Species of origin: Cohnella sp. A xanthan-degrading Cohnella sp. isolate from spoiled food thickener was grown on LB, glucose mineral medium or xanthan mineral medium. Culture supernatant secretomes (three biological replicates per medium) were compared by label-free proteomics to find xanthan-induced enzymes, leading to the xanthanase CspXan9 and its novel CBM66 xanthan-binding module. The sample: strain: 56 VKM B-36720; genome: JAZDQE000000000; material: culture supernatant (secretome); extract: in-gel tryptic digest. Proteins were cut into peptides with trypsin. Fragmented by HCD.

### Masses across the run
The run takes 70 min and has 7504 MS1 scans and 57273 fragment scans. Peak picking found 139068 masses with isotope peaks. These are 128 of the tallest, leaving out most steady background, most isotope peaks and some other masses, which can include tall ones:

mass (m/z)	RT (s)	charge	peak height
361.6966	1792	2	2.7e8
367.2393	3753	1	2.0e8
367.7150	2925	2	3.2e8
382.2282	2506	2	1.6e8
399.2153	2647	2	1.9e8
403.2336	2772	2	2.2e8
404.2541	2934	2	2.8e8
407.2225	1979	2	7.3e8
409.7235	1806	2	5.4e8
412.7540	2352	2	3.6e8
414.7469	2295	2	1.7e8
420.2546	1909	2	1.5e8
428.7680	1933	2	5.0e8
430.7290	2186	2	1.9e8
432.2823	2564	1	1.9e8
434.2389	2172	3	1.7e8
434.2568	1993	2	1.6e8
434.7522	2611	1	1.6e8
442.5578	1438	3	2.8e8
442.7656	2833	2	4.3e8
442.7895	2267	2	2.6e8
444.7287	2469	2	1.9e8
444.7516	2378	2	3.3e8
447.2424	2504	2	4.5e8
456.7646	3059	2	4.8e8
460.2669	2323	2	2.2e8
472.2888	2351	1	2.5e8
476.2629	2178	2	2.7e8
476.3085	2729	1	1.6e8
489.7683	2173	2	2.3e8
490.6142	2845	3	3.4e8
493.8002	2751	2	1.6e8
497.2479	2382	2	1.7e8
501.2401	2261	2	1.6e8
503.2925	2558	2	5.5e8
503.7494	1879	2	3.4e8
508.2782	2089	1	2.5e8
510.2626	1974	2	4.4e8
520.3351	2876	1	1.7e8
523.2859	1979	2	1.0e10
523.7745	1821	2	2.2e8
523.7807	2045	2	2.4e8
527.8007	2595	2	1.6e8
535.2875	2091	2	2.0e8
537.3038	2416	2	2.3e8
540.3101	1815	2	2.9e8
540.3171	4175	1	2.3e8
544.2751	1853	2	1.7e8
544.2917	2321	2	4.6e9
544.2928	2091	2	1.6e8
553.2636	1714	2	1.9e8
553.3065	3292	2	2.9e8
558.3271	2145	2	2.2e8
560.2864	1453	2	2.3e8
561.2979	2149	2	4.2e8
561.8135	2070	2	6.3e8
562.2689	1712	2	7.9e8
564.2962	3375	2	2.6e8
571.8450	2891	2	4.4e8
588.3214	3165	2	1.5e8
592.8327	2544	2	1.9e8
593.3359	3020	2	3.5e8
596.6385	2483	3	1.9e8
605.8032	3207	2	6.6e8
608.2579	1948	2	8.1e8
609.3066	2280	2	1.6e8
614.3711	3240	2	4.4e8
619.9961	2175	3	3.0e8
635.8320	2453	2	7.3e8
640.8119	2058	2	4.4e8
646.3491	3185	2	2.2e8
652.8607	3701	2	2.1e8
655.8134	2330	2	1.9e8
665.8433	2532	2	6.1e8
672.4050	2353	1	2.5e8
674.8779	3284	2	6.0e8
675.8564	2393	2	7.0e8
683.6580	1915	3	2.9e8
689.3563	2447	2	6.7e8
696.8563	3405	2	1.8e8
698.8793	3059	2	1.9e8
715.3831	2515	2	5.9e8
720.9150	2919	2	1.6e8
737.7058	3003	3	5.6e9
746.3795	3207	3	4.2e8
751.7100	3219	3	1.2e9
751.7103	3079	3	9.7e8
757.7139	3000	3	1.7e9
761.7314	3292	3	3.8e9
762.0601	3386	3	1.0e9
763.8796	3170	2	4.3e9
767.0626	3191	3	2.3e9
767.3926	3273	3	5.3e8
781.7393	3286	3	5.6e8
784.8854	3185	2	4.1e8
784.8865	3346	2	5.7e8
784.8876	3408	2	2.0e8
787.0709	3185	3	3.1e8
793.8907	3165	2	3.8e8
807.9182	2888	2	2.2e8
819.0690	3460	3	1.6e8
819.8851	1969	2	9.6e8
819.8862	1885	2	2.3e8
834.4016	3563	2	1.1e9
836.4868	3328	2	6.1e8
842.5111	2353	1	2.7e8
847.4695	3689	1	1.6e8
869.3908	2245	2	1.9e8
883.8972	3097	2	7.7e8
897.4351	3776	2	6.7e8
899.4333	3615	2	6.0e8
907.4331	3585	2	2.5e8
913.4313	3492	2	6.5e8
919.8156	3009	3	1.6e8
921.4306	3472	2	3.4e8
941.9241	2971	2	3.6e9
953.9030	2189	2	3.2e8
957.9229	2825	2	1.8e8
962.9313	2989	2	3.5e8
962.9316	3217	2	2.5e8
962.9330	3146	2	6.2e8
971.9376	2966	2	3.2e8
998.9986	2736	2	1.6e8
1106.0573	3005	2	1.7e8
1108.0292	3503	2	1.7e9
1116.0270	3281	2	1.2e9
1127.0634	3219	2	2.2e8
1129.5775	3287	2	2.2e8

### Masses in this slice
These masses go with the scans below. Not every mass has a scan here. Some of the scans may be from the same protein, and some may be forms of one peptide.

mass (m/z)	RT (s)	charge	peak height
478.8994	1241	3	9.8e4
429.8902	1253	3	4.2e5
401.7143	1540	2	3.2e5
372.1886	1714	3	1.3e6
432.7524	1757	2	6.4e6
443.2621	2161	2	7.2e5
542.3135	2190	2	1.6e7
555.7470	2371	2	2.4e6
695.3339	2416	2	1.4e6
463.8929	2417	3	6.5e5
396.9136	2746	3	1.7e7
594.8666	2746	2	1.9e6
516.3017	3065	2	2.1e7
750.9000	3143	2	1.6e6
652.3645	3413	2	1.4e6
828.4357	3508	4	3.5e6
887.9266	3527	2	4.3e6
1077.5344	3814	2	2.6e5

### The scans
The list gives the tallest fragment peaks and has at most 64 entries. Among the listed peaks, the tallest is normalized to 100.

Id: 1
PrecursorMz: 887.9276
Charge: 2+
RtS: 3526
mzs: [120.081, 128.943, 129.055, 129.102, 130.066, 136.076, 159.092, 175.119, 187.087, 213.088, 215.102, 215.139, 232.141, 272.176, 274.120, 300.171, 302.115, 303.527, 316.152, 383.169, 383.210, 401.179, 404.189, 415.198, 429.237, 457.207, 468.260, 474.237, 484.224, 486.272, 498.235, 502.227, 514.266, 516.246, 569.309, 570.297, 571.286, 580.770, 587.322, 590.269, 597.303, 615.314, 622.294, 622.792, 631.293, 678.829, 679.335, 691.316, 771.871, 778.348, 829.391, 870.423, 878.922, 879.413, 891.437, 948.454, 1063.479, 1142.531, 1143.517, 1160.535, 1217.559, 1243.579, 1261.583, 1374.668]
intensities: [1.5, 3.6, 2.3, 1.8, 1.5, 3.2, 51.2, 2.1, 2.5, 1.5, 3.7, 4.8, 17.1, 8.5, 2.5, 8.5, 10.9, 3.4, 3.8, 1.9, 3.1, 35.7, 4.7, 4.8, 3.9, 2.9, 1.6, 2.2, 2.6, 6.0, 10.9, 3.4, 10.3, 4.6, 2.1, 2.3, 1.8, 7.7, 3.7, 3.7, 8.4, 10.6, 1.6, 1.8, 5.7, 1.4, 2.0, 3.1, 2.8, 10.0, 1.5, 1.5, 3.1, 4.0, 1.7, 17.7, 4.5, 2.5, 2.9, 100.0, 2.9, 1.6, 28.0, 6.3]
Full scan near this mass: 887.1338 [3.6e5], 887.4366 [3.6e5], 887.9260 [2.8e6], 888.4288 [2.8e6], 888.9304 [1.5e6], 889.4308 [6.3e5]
Matches:
#1 VDWLTPDGLSTWGDGR | confident
Source protein: a variant or close relative of Gfo/Idh/MocA family oxidoreductase (KB449_09760, A0ABT6TEJ9, Cohnella hashimotonis)
Ion assignments: 159.092 imm. W; 175.119 y1; 213.088 internal PD; 215.102 b2; 215.139 internal LT; 232.141 y2; 272.176 internal WL-CO; 274.120 internal DW-CO; 300.171 internal WL; 302.115 internal DW; 383.169 b3-H2O; 401.179 b3; 404.189 y4; 415.198 internal DWL; 486.272 a4; 514.266 b4; 516.246 internal DWLT; 580.770 y11++; 587.322 a5; 590.269 y5; 597.303 b5-H2O; 615.314 b5; 622.294 y12-H2O++; 622.792 y12-H2O++ M+1; 631.293 y12++; 678.829 y13-H2O++; 679.335 y13-H2O++ M+1; 691.316 y6; 771.871 y14-H2O++; 778.348 y7; 829.391 y15-H2O++; 878.922 precursor-H2O++; 879.413 precursor-NH3++; 891.437 y8; 948.454 y9; 1063.479 y10; 1142.531 y11-H2O; 1143.517 y11-NH3; 1160.535 y11; 1243.579 y12-H2O; 1261.583 y12; 1374.668 y13

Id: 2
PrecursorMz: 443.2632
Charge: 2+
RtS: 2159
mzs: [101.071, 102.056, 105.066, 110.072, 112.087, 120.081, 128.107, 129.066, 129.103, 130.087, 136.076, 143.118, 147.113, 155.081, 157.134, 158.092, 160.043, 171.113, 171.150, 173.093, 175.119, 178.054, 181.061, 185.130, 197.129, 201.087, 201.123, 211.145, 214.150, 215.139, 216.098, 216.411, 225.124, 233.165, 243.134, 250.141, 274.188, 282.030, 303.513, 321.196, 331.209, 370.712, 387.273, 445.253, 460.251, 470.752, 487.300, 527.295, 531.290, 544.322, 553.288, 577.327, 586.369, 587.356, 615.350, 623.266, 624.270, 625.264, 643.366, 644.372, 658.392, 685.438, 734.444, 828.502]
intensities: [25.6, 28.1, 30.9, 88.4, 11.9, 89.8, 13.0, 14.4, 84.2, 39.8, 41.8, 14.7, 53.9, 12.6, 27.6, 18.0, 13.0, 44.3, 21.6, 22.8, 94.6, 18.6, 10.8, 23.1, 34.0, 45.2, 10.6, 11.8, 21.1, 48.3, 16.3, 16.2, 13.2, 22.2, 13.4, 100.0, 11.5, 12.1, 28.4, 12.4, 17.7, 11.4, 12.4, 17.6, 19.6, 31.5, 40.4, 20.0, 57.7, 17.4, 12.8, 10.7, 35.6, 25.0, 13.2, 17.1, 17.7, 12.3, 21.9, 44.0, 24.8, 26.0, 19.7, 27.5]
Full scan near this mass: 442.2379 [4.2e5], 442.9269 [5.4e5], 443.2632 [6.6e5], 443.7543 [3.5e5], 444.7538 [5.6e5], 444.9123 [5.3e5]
Matches:
#1 IQIAAVDR | likely
Ion assignments: 101.071 imm. Q; 112.087 imm. R-NH3; 158.092 y1-NH3; 175.119 y1; 225.124 b2-NH3; 460.251 y4; 531.290 y5; 644.372 y6

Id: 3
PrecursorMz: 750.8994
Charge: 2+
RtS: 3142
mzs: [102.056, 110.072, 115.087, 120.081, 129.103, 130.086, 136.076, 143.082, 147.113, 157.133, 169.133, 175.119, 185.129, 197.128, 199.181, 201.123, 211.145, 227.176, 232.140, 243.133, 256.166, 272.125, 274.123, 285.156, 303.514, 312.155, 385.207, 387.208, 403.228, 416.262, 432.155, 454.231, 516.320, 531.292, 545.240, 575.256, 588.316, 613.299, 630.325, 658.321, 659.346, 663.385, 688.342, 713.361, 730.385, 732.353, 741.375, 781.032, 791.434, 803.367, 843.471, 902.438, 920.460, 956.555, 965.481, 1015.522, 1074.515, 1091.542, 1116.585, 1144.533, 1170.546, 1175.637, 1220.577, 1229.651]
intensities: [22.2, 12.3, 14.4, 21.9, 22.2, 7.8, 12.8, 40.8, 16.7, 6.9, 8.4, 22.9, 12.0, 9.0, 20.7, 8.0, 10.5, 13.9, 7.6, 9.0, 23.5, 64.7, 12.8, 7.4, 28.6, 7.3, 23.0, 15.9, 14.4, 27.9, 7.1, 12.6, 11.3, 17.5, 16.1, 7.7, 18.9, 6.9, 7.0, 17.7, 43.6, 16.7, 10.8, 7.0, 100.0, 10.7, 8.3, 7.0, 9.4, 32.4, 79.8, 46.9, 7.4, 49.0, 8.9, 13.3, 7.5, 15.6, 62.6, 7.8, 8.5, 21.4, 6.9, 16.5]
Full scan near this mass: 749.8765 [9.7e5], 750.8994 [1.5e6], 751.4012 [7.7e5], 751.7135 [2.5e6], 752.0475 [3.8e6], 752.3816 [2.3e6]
Matches:
#1 AAELCLVAQDQAIR | possible
Source protein: Gfo/Idh/MocA family oxidoreductase (KB449_09760, A0ABT6TEJ9, Cohnella hashimotonis), if the peptide is right
Ion assignments: 102.056 imm. E; 115.087 a2; 143.082 b2; 175.119 y1; 272.125 b3; 385.207 b4; 387.208 internal CLVA; 713.361 y6-NH3; 730.385 y6; 1116.585 y10

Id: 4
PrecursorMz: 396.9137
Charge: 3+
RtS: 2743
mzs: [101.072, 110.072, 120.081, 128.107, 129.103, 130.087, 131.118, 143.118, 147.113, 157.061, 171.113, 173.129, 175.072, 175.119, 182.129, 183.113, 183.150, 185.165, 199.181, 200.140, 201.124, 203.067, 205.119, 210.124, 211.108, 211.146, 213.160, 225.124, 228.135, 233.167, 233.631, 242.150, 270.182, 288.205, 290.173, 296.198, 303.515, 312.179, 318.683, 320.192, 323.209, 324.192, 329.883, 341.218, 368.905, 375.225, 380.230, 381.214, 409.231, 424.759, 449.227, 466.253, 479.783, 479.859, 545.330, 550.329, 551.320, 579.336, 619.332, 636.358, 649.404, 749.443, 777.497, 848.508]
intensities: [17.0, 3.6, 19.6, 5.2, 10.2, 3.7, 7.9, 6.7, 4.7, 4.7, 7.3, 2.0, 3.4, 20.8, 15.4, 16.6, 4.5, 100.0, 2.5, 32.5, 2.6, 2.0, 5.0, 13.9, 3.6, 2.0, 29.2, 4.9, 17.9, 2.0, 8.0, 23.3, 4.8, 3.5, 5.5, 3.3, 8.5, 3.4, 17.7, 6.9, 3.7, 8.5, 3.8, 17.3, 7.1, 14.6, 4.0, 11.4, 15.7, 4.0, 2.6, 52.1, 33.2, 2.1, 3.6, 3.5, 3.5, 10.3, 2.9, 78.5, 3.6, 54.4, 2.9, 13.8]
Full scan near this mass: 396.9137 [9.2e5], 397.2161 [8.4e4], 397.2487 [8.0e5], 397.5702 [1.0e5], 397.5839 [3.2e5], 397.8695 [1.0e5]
Matches:
#1 VLQVIGLGPHR | confident
Source protein: Gfo/Idh/MocA family oxidoreductase (KB449_09760, A0ABT6TEJ9, Cohnella hashimotonis)
Ion assignments: 101.072 imm. Q; 110.072 imm. H; 143.118 internal IG-CO; 171.113 internal IG; 175.119 y1; 185.165 a2; 200.140 internal QV-CO; 205.119 y3++; 213.160 b2; 228.135 internal QV; 233.631 y4++; 242.150 internal LQ; 270.182 internal VIG; 290.173 y5++; 312.179 y2; 318.683 y6++; 323.209 b3-H2O; 324.192 b3-NH3; 341.218 b3; 375.225 y7++; 409.231 y3; 424.759 y8++; 449.227 y4-NH3; 466.253 y4; 545.330 y10++; 579.336 y5; 619.332 y6-NH3; 636.358 y6; 749.443 y7; 848.508 y8

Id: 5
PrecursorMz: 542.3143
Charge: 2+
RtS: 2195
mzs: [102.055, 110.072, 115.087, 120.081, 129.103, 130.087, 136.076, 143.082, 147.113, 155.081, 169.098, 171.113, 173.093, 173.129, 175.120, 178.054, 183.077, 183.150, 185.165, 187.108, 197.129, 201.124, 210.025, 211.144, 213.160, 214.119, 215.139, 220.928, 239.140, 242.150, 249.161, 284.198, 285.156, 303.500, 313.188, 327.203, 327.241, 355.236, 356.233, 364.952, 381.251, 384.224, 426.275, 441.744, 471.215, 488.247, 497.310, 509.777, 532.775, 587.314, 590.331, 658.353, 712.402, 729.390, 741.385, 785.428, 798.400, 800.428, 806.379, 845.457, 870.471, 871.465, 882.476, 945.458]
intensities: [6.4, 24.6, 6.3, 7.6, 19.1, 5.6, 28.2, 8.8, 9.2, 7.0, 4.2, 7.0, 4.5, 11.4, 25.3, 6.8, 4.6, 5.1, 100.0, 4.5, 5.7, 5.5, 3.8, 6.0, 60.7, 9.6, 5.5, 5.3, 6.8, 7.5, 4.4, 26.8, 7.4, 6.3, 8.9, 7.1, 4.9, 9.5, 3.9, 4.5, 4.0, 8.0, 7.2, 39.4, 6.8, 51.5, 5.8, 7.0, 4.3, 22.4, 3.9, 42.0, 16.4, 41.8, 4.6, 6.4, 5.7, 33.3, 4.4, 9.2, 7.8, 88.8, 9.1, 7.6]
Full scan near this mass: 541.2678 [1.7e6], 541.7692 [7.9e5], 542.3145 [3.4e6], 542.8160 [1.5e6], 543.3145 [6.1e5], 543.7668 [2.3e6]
Matches:
#1 LVAAAAVPSER | confident
Source protein: Gfo/Idh/MocA family oxidoreductase (KB449_09760, A0ABT6TEJ9, Cohnella hashimotonis)
Ion assignments: 102.055 imm. E; 115.087 internal AA-CO; 143.082 internal AA; 171.113 internal VA; 175.120 y1; 185.165 a2; 197.129 internal VP; 213.160 b2; 214.119 internal AAA; 242.150 internal VAA; 284.198 b3; 285.156 y5-H2O++; 313.188 internal VAAA; 327.241 a4; 355.236 b4; 426.275 b5; 488.247 y4; 497.310 b6; 587.314 y5; 658.353 y6; 729.390 y7; 800.428 y8; 871.465 y9

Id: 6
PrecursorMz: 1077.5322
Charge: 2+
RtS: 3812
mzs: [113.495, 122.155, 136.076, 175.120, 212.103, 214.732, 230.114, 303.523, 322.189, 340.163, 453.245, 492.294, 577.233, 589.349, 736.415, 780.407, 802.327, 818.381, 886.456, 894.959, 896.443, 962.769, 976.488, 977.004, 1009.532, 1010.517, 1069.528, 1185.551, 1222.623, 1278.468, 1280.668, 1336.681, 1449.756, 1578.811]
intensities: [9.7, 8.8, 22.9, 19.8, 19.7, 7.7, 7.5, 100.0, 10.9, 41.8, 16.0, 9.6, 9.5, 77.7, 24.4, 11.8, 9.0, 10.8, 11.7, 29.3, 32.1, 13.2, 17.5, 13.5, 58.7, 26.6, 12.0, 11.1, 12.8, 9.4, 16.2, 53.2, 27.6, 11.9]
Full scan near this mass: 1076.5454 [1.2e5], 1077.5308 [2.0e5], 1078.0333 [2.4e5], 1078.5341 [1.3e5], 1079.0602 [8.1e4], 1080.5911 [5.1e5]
Matches:
#1 SDYPNQINNVLC[+57.0215]FPGIFR | confident
Source protein: NAD-dependent malic enzyme (KB449_07385, A0ABT6TD71, Cohnella hashimotonis)
Ion assignments: 136.076 imm. Y; 175.120 y1; 212.103 internal PN; 322.189 y2; 340.163 internal PNQ; 453.245 internal PNQI; 492.294 y4; 577.233 b5; 589.349 y5; 736.415 y6; 818.381 b7; 886.456 y15-NH3++; 894.959 y15++; 896.443 y7; 976.488 y16++; 1009.532 y8; 1222.623 y10; 1336.681 y11; 1449.756 y12

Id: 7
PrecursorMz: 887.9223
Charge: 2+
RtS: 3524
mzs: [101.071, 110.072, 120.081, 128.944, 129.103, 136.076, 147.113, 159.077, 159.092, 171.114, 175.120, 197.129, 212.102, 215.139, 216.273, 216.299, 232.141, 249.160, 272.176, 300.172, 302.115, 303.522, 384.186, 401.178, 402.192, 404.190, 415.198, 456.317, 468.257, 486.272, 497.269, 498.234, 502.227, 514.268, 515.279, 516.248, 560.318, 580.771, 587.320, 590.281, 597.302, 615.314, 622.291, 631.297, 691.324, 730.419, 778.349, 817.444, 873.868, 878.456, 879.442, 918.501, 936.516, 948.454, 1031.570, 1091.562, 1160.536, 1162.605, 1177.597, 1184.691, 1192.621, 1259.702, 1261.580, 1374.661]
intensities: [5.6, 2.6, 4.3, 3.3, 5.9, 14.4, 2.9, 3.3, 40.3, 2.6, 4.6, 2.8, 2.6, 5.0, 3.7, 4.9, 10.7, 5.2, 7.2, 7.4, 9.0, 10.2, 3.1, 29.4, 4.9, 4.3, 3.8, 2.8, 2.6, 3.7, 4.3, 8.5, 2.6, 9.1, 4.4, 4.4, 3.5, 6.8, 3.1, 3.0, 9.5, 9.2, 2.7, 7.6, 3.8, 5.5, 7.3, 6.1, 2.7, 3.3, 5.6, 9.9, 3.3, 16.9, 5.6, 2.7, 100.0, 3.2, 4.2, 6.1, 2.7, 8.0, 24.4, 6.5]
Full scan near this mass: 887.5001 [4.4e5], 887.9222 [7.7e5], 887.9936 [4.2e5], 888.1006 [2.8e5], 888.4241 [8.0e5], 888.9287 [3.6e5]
The same precursor as scan 1 and at about the same time. Shared peaks include scan 1's y6, y7, y9, y11, y11++, y12, y12++ and y13.
Matches:
#1 VDWLTPDGLSTWGDGR | confident
Source protein: a variant or close relative of Gfo/Idh/MocA family oxidoreductase (KB449_09760, A0ABT6TEJ9, Cohnella hashimotonis)
Ion assignments: 159.092 imm. W; 171.114 internal GL; 175.120 y1; 197.129 internal LT-H2O; 215.139 internal LT; 232.141 y2; 272.176 internal WL-CO; 300.172 internal WL; 302.115 internal DW; 401.178 b3; 404.190 y4; 415.198 internal DWL; 486.272 a4; 514.268 b4; 516.248 internal DWLT; 580.771 y11++; 587.320 a5; 597.302 b5-H2O; 615.314 b5; 622.291 y12-H2O++; 631.297 y12++; 691.324 y6; 778.349 y7; 948.454 y9; 1160.536 y11; 1261.580 y12; 1374.661 y13

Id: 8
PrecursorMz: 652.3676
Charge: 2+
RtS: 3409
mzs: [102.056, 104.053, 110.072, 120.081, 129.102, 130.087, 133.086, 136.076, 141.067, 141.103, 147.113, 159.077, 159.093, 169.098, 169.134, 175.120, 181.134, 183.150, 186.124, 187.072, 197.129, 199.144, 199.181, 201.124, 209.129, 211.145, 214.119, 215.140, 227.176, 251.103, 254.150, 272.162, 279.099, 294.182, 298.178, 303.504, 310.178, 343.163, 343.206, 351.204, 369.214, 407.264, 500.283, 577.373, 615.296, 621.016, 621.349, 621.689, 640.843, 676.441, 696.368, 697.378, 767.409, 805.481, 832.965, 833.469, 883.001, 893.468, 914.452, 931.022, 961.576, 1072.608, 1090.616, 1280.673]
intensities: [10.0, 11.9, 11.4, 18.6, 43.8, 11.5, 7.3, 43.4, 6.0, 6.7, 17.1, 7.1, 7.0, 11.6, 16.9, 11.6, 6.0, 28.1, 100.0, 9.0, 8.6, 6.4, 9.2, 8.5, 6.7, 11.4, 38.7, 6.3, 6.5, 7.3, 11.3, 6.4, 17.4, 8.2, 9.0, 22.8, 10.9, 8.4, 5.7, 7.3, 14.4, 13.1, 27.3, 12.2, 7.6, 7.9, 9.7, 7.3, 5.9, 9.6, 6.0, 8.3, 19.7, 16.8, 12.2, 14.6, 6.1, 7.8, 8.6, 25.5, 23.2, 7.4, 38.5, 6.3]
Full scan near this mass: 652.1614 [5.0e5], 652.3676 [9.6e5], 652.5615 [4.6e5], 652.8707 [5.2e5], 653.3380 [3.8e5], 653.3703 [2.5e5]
Matches:
#1 NVEGVEVGILFK | confident
Source protein: Bifunctional oligoribonuclease/PAP phosphatase NrnA (KB449_14415, A0ABT6TJZ1, Cohnella hashimotonis)
Ion assignments: 102.056 imm. E; 120.081 imm. F; 129.102 y1-H2O; 130.087 y1-NH3; 147.113 y1; 186.124 a2; 214.119 b2; 294.182 y2; 343.163 b3; 407.264 y3; 577.373 y5; 676.441 y6; 805.481 y7; 961.576 y9; 1072.608 y10-H2O; 1090.616 y10

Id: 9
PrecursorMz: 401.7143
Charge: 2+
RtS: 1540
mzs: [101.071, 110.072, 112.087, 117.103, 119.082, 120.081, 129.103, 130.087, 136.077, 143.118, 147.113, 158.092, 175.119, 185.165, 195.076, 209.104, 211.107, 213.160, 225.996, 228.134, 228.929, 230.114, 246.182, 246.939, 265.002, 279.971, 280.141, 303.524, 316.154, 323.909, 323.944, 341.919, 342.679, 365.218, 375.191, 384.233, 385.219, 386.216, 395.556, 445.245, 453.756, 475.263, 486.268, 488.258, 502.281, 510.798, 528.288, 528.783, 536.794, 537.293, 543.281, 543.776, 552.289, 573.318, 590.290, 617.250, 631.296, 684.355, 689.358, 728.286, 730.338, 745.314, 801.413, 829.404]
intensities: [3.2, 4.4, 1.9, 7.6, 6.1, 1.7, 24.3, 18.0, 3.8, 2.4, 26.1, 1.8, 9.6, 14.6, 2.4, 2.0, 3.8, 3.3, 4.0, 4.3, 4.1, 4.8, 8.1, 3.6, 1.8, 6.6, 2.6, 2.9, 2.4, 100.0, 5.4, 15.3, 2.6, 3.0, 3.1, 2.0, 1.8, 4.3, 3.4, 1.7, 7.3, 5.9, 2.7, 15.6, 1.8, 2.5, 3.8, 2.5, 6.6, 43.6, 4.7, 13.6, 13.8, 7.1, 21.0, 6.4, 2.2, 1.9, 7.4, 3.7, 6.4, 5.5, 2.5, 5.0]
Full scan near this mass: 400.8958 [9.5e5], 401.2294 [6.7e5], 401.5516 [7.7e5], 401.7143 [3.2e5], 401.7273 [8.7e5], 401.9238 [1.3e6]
Matches:
#1 TQAHAFK | likely
Source protein: Gfo/Idh/MocA family oxidoreductase (KB449_09760, A0ABT6TEJ9, Cohnella hashimotonis), if the peptide is right
Ion assignments: 101.071 imm. Q; 110.072 imm. H; 120.081 imm. F; 129.103 y1-H2O; 130.087 y1-NH3; 147.113 y1; 230.114 b2; 342.679 y6-NH3++; 365.218 y3; 502.281 y4; 573.318 y5; 684.355 y6-NH3

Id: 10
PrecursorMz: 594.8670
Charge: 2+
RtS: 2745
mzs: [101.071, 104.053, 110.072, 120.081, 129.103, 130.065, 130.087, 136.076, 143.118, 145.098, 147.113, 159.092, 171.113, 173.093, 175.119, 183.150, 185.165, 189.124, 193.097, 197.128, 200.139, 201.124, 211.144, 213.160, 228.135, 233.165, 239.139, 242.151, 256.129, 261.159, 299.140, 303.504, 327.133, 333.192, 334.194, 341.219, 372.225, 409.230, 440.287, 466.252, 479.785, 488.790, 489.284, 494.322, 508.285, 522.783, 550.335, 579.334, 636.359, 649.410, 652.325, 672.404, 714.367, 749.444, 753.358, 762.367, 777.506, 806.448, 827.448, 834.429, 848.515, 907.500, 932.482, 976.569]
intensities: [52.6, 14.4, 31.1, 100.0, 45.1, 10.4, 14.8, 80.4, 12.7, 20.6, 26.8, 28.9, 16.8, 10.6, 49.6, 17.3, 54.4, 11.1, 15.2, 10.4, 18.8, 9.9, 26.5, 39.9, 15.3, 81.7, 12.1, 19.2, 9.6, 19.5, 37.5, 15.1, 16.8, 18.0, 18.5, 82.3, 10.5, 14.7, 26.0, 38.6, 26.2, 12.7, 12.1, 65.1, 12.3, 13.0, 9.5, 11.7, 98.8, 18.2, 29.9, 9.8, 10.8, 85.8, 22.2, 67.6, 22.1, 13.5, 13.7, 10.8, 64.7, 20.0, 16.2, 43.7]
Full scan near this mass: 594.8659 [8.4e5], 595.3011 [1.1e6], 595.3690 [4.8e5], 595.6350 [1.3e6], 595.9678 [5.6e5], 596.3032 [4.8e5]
The same neutral mass as scan 4, at another charge and at about the same time. Shared peaks include that scan's b3, y1, y3, y4, y5, y6, y7 and y8.
Matches:
#1 VLQVIGLGPHR | confident
Source protein: Gfo/Idh/MocA family oxidoreductase (KB449_09760, A0ABT6TEJ9, Cohnella hashimotonis)
Ion assignments: 101.071 imm. Q; 110.072 imm. H; 175.119 y1; 185.165 a2; 213.160 b2; 228.135 internal GLG; 341.219 b3; 409.230 y3; 440.287 b4; 466.252 y4; 488.790 y9++; 579.334 y5; 636.359 y6; 749.444 y7; 848.515 y8; 976.569 y9

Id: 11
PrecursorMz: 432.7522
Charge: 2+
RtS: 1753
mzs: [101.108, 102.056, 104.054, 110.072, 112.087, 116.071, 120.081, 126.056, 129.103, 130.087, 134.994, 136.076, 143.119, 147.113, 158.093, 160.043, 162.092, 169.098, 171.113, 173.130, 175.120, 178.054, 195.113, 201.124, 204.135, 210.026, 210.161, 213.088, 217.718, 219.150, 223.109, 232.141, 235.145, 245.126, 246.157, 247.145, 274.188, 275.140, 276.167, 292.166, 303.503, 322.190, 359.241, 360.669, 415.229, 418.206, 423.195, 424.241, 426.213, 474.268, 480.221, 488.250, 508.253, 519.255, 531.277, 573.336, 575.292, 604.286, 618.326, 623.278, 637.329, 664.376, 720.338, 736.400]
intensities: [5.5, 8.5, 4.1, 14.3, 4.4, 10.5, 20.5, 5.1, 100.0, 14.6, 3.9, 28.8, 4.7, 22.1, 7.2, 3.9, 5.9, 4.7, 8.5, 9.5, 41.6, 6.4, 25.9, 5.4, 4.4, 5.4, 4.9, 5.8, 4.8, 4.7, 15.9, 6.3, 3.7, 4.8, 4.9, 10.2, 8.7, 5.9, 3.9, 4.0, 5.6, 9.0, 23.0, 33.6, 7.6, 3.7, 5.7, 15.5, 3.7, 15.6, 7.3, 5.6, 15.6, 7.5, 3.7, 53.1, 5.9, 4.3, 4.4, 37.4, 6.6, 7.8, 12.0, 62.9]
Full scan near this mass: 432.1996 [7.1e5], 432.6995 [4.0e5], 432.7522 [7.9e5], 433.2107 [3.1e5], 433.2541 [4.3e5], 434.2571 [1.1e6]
Matches:
#1 KYVDIAR | confident
Source protein: Gfo/Idh/MocA family oxidoreductase (KB449_09760, A0ABT6TEJ9, Cohnella hashimotonis)
Ion assignments: 101.108 a1; 112.087 imm. R-NH3; 136.076 imm. Y; 158.093 y1-NH3; 175.120 y1; 246.157 y2; 275.140 b2-NH3; 292.166 b2; 359.241 y3; 424.241 precursor-NH3++; 474.268 y4; 488.250 b4-H2O; 573.336 y5; 736.400 y6

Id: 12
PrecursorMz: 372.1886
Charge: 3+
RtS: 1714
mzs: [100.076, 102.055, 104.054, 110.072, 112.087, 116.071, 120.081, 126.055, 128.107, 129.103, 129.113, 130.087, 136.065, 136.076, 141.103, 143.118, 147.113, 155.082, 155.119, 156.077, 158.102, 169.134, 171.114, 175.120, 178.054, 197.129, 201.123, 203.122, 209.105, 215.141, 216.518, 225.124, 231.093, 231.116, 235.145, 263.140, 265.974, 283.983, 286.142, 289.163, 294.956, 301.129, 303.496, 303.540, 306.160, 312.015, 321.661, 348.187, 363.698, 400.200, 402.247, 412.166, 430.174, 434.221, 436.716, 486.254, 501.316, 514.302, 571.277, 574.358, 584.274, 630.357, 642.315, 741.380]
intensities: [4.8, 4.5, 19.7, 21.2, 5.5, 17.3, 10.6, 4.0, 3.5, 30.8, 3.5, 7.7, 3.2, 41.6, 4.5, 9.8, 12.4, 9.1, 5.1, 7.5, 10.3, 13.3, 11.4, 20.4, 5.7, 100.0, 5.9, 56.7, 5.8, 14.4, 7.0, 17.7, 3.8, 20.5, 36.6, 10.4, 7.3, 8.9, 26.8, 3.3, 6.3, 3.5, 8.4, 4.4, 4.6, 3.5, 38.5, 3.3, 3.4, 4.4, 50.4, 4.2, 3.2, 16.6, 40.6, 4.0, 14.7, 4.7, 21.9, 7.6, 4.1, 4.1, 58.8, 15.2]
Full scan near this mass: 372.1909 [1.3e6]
Matches: not identified

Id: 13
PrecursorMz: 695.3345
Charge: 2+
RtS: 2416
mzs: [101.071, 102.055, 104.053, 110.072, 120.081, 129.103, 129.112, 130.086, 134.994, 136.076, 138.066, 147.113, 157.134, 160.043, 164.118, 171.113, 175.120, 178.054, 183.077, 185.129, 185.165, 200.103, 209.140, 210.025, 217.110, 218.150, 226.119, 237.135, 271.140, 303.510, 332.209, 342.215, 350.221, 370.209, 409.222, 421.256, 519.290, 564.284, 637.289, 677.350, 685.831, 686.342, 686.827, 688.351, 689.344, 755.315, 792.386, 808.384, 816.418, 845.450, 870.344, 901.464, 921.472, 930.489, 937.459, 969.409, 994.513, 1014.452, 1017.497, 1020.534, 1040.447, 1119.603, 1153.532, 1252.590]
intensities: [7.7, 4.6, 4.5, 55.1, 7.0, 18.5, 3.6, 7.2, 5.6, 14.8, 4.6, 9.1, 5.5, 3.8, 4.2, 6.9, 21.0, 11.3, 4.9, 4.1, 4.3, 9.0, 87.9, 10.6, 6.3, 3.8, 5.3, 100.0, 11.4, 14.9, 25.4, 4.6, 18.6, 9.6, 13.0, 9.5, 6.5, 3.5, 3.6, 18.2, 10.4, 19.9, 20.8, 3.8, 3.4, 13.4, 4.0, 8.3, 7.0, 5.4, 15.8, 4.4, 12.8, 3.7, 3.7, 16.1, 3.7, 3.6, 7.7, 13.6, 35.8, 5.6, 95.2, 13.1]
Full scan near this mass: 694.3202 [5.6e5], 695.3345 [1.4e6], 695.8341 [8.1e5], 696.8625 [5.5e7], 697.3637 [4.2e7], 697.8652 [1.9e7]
Matches:
#1 HVIAVDC[+57.0215]ADFSR | confident
Source protein: Bifunctional oligoribonuclease/PAP phosphatase NrnA (KB449_14415, A0ABT6TJZ1, Cohnella hashimotonis)
Ion assignments: 110.072 imm. H; 120.081 imm. F; 157.134 internal IA-CO; 171.113 internal AV; 175.120 y1; 185.129 internal IA; 209.140 a2; 237.135 b2; 332.209 b3-H2O; 350.221 b3; 409.222 y3; 421.256 b4; 686.827 precursor-NH3++; 755.315 y6; 870.344 y7; 969.409 y8; 1040.447 y9; 1153.532 y10; 1252.590 y11

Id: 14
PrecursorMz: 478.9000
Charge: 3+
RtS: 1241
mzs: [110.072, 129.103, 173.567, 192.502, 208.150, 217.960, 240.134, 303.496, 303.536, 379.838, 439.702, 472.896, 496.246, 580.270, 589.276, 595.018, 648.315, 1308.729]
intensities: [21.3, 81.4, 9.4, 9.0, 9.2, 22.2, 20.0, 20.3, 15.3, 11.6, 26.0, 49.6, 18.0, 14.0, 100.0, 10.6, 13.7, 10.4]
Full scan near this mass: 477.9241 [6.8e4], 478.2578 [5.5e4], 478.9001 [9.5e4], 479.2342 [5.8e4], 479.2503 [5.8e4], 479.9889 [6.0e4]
Matches: no peptide assigned

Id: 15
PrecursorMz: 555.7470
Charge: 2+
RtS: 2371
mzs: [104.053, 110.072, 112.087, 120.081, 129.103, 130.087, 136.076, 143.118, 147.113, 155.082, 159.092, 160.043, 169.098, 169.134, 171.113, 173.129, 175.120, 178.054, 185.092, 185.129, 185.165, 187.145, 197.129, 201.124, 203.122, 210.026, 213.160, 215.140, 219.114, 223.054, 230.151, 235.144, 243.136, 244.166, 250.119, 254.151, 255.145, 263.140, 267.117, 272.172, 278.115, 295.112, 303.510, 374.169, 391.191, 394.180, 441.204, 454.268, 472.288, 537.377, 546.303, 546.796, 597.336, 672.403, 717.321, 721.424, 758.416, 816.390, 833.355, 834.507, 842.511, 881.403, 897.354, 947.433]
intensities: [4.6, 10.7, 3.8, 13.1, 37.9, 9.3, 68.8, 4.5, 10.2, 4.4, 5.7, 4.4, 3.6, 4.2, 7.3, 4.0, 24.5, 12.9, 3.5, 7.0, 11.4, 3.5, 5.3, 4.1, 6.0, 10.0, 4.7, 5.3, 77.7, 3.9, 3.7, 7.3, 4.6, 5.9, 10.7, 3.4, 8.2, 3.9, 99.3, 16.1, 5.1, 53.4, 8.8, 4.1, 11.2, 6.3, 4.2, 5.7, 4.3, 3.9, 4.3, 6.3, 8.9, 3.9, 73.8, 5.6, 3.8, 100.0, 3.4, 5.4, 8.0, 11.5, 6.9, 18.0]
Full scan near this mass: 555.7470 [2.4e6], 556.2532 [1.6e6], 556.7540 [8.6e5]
Matches:
#1 YMVYYSER | probable
Source protein: Gfo/Idh/MocA family oxidoreductase (KB449_09760, A0ABT6TEJ9, Cohnella hashimotonis)
Ion assignments: 104.053 imm. M; 112.087 imm. R-NH3; 136.076 imm. Y; 175.120 y1; 235.144 internal VY-CO; 263.140 internal VY; 267.117 a2; 295.112 b2; 374.169 y3-NH3; 391.191 y3; 394.180 b3; 717.321 y5; 816.390 y6; 947.433 y7

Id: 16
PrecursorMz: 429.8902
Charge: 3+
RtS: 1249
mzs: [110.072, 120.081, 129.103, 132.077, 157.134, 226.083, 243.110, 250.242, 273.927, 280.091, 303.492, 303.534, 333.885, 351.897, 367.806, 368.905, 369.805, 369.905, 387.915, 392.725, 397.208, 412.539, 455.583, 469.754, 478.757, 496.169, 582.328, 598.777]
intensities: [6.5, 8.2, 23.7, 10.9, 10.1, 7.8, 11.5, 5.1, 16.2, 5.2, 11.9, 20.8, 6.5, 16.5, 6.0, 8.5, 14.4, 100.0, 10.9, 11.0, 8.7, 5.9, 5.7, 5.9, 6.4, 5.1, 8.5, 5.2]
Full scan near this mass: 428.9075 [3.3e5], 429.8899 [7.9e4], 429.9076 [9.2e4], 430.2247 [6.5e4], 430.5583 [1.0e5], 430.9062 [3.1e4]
Matches: none found

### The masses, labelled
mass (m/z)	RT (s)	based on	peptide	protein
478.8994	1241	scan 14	unassigned	-
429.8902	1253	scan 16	unassigned	-
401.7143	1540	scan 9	TQAHAFK (uncertain)	Gfo/Idh/MocA family oxidoreductase (A0ABT6TEJ9), if the peptide is right
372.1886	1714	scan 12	unassigned	-
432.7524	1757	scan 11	KYVDIAR	Gfo/Idh/MocA family oxidoreductase (A0ABT6TEJ9)
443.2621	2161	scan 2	IQIAAVDR (uncertain)	-
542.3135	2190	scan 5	LVAAAAVPSER	Gfo/Idh/MocA family oxidoreductase (A0ABT6TEJ9)
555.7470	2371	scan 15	YMVYYSER	Gfo/Idh/MocA family oxidoreductase (A0ABT6TEJ9)
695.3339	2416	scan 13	HVIAVDC[+57.0215]ADFSR	Bifunctional oligoribonuclease/PAP phosphatase NrnA (A0ABT6TJZ1)
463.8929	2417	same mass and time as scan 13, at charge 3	HVIAVDC[+57.0215]ADFSR	Bifunctional oligoribonuclease/PAP phosphatase NrnA (A0ABT6TJZ1)
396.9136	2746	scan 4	VLQVIGLGPHR	Gfo/Idh/MocA family oxidoreductase (A0ABT6TEJ9)
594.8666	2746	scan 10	VLQVIGLGPHR	Gfo/Idh/MocA family oxidoreductase (A0ABT6TEJ9)
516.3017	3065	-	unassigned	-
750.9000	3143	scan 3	AAELCLVAQDQAIR (uncertain)	Gfo/Idh/MocA family oxidoreductase (A0ABT6TEJ9), if the peptide is right
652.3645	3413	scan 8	NVEGVEVGILFK	Bifunctional oligoribonuclease/PAP phosphatase NrnA (A0ABT6TJZ1)
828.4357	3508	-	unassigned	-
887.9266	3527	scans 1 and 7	VDWLTPDGLSTWGDGR	a variant or close relative of Gfo/Idh/MocA family oxidoreductase (A0ABT6TEJ9)
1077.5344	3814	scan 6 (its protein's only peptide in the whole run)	SDYPNQINNVLC[+57.0215]FPGIFR	NAD-dependent malic enzyme (A0ABT6TD71) (rests on one peptide)

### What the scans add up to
- Scans 1, 4, 5, 7, 10, 11 and 15: 5 peptides of Gfo/Idh/MocA family oxidoreductase (KB449_09760, A0ABT6TEJ9, Cohnella hashimotonis) or of its close relatives. Scans 3 and 9 may belong here too.
- Scans 8 and 13: 2 peptides of Bifunctional oligoribonuclease/PAP phosphatase NrnA (KB449_14415, A0ABT6TJZ1, Cohnella hashimotonis). These scans cover residues 86-97 and 256-267 of its 334 residues.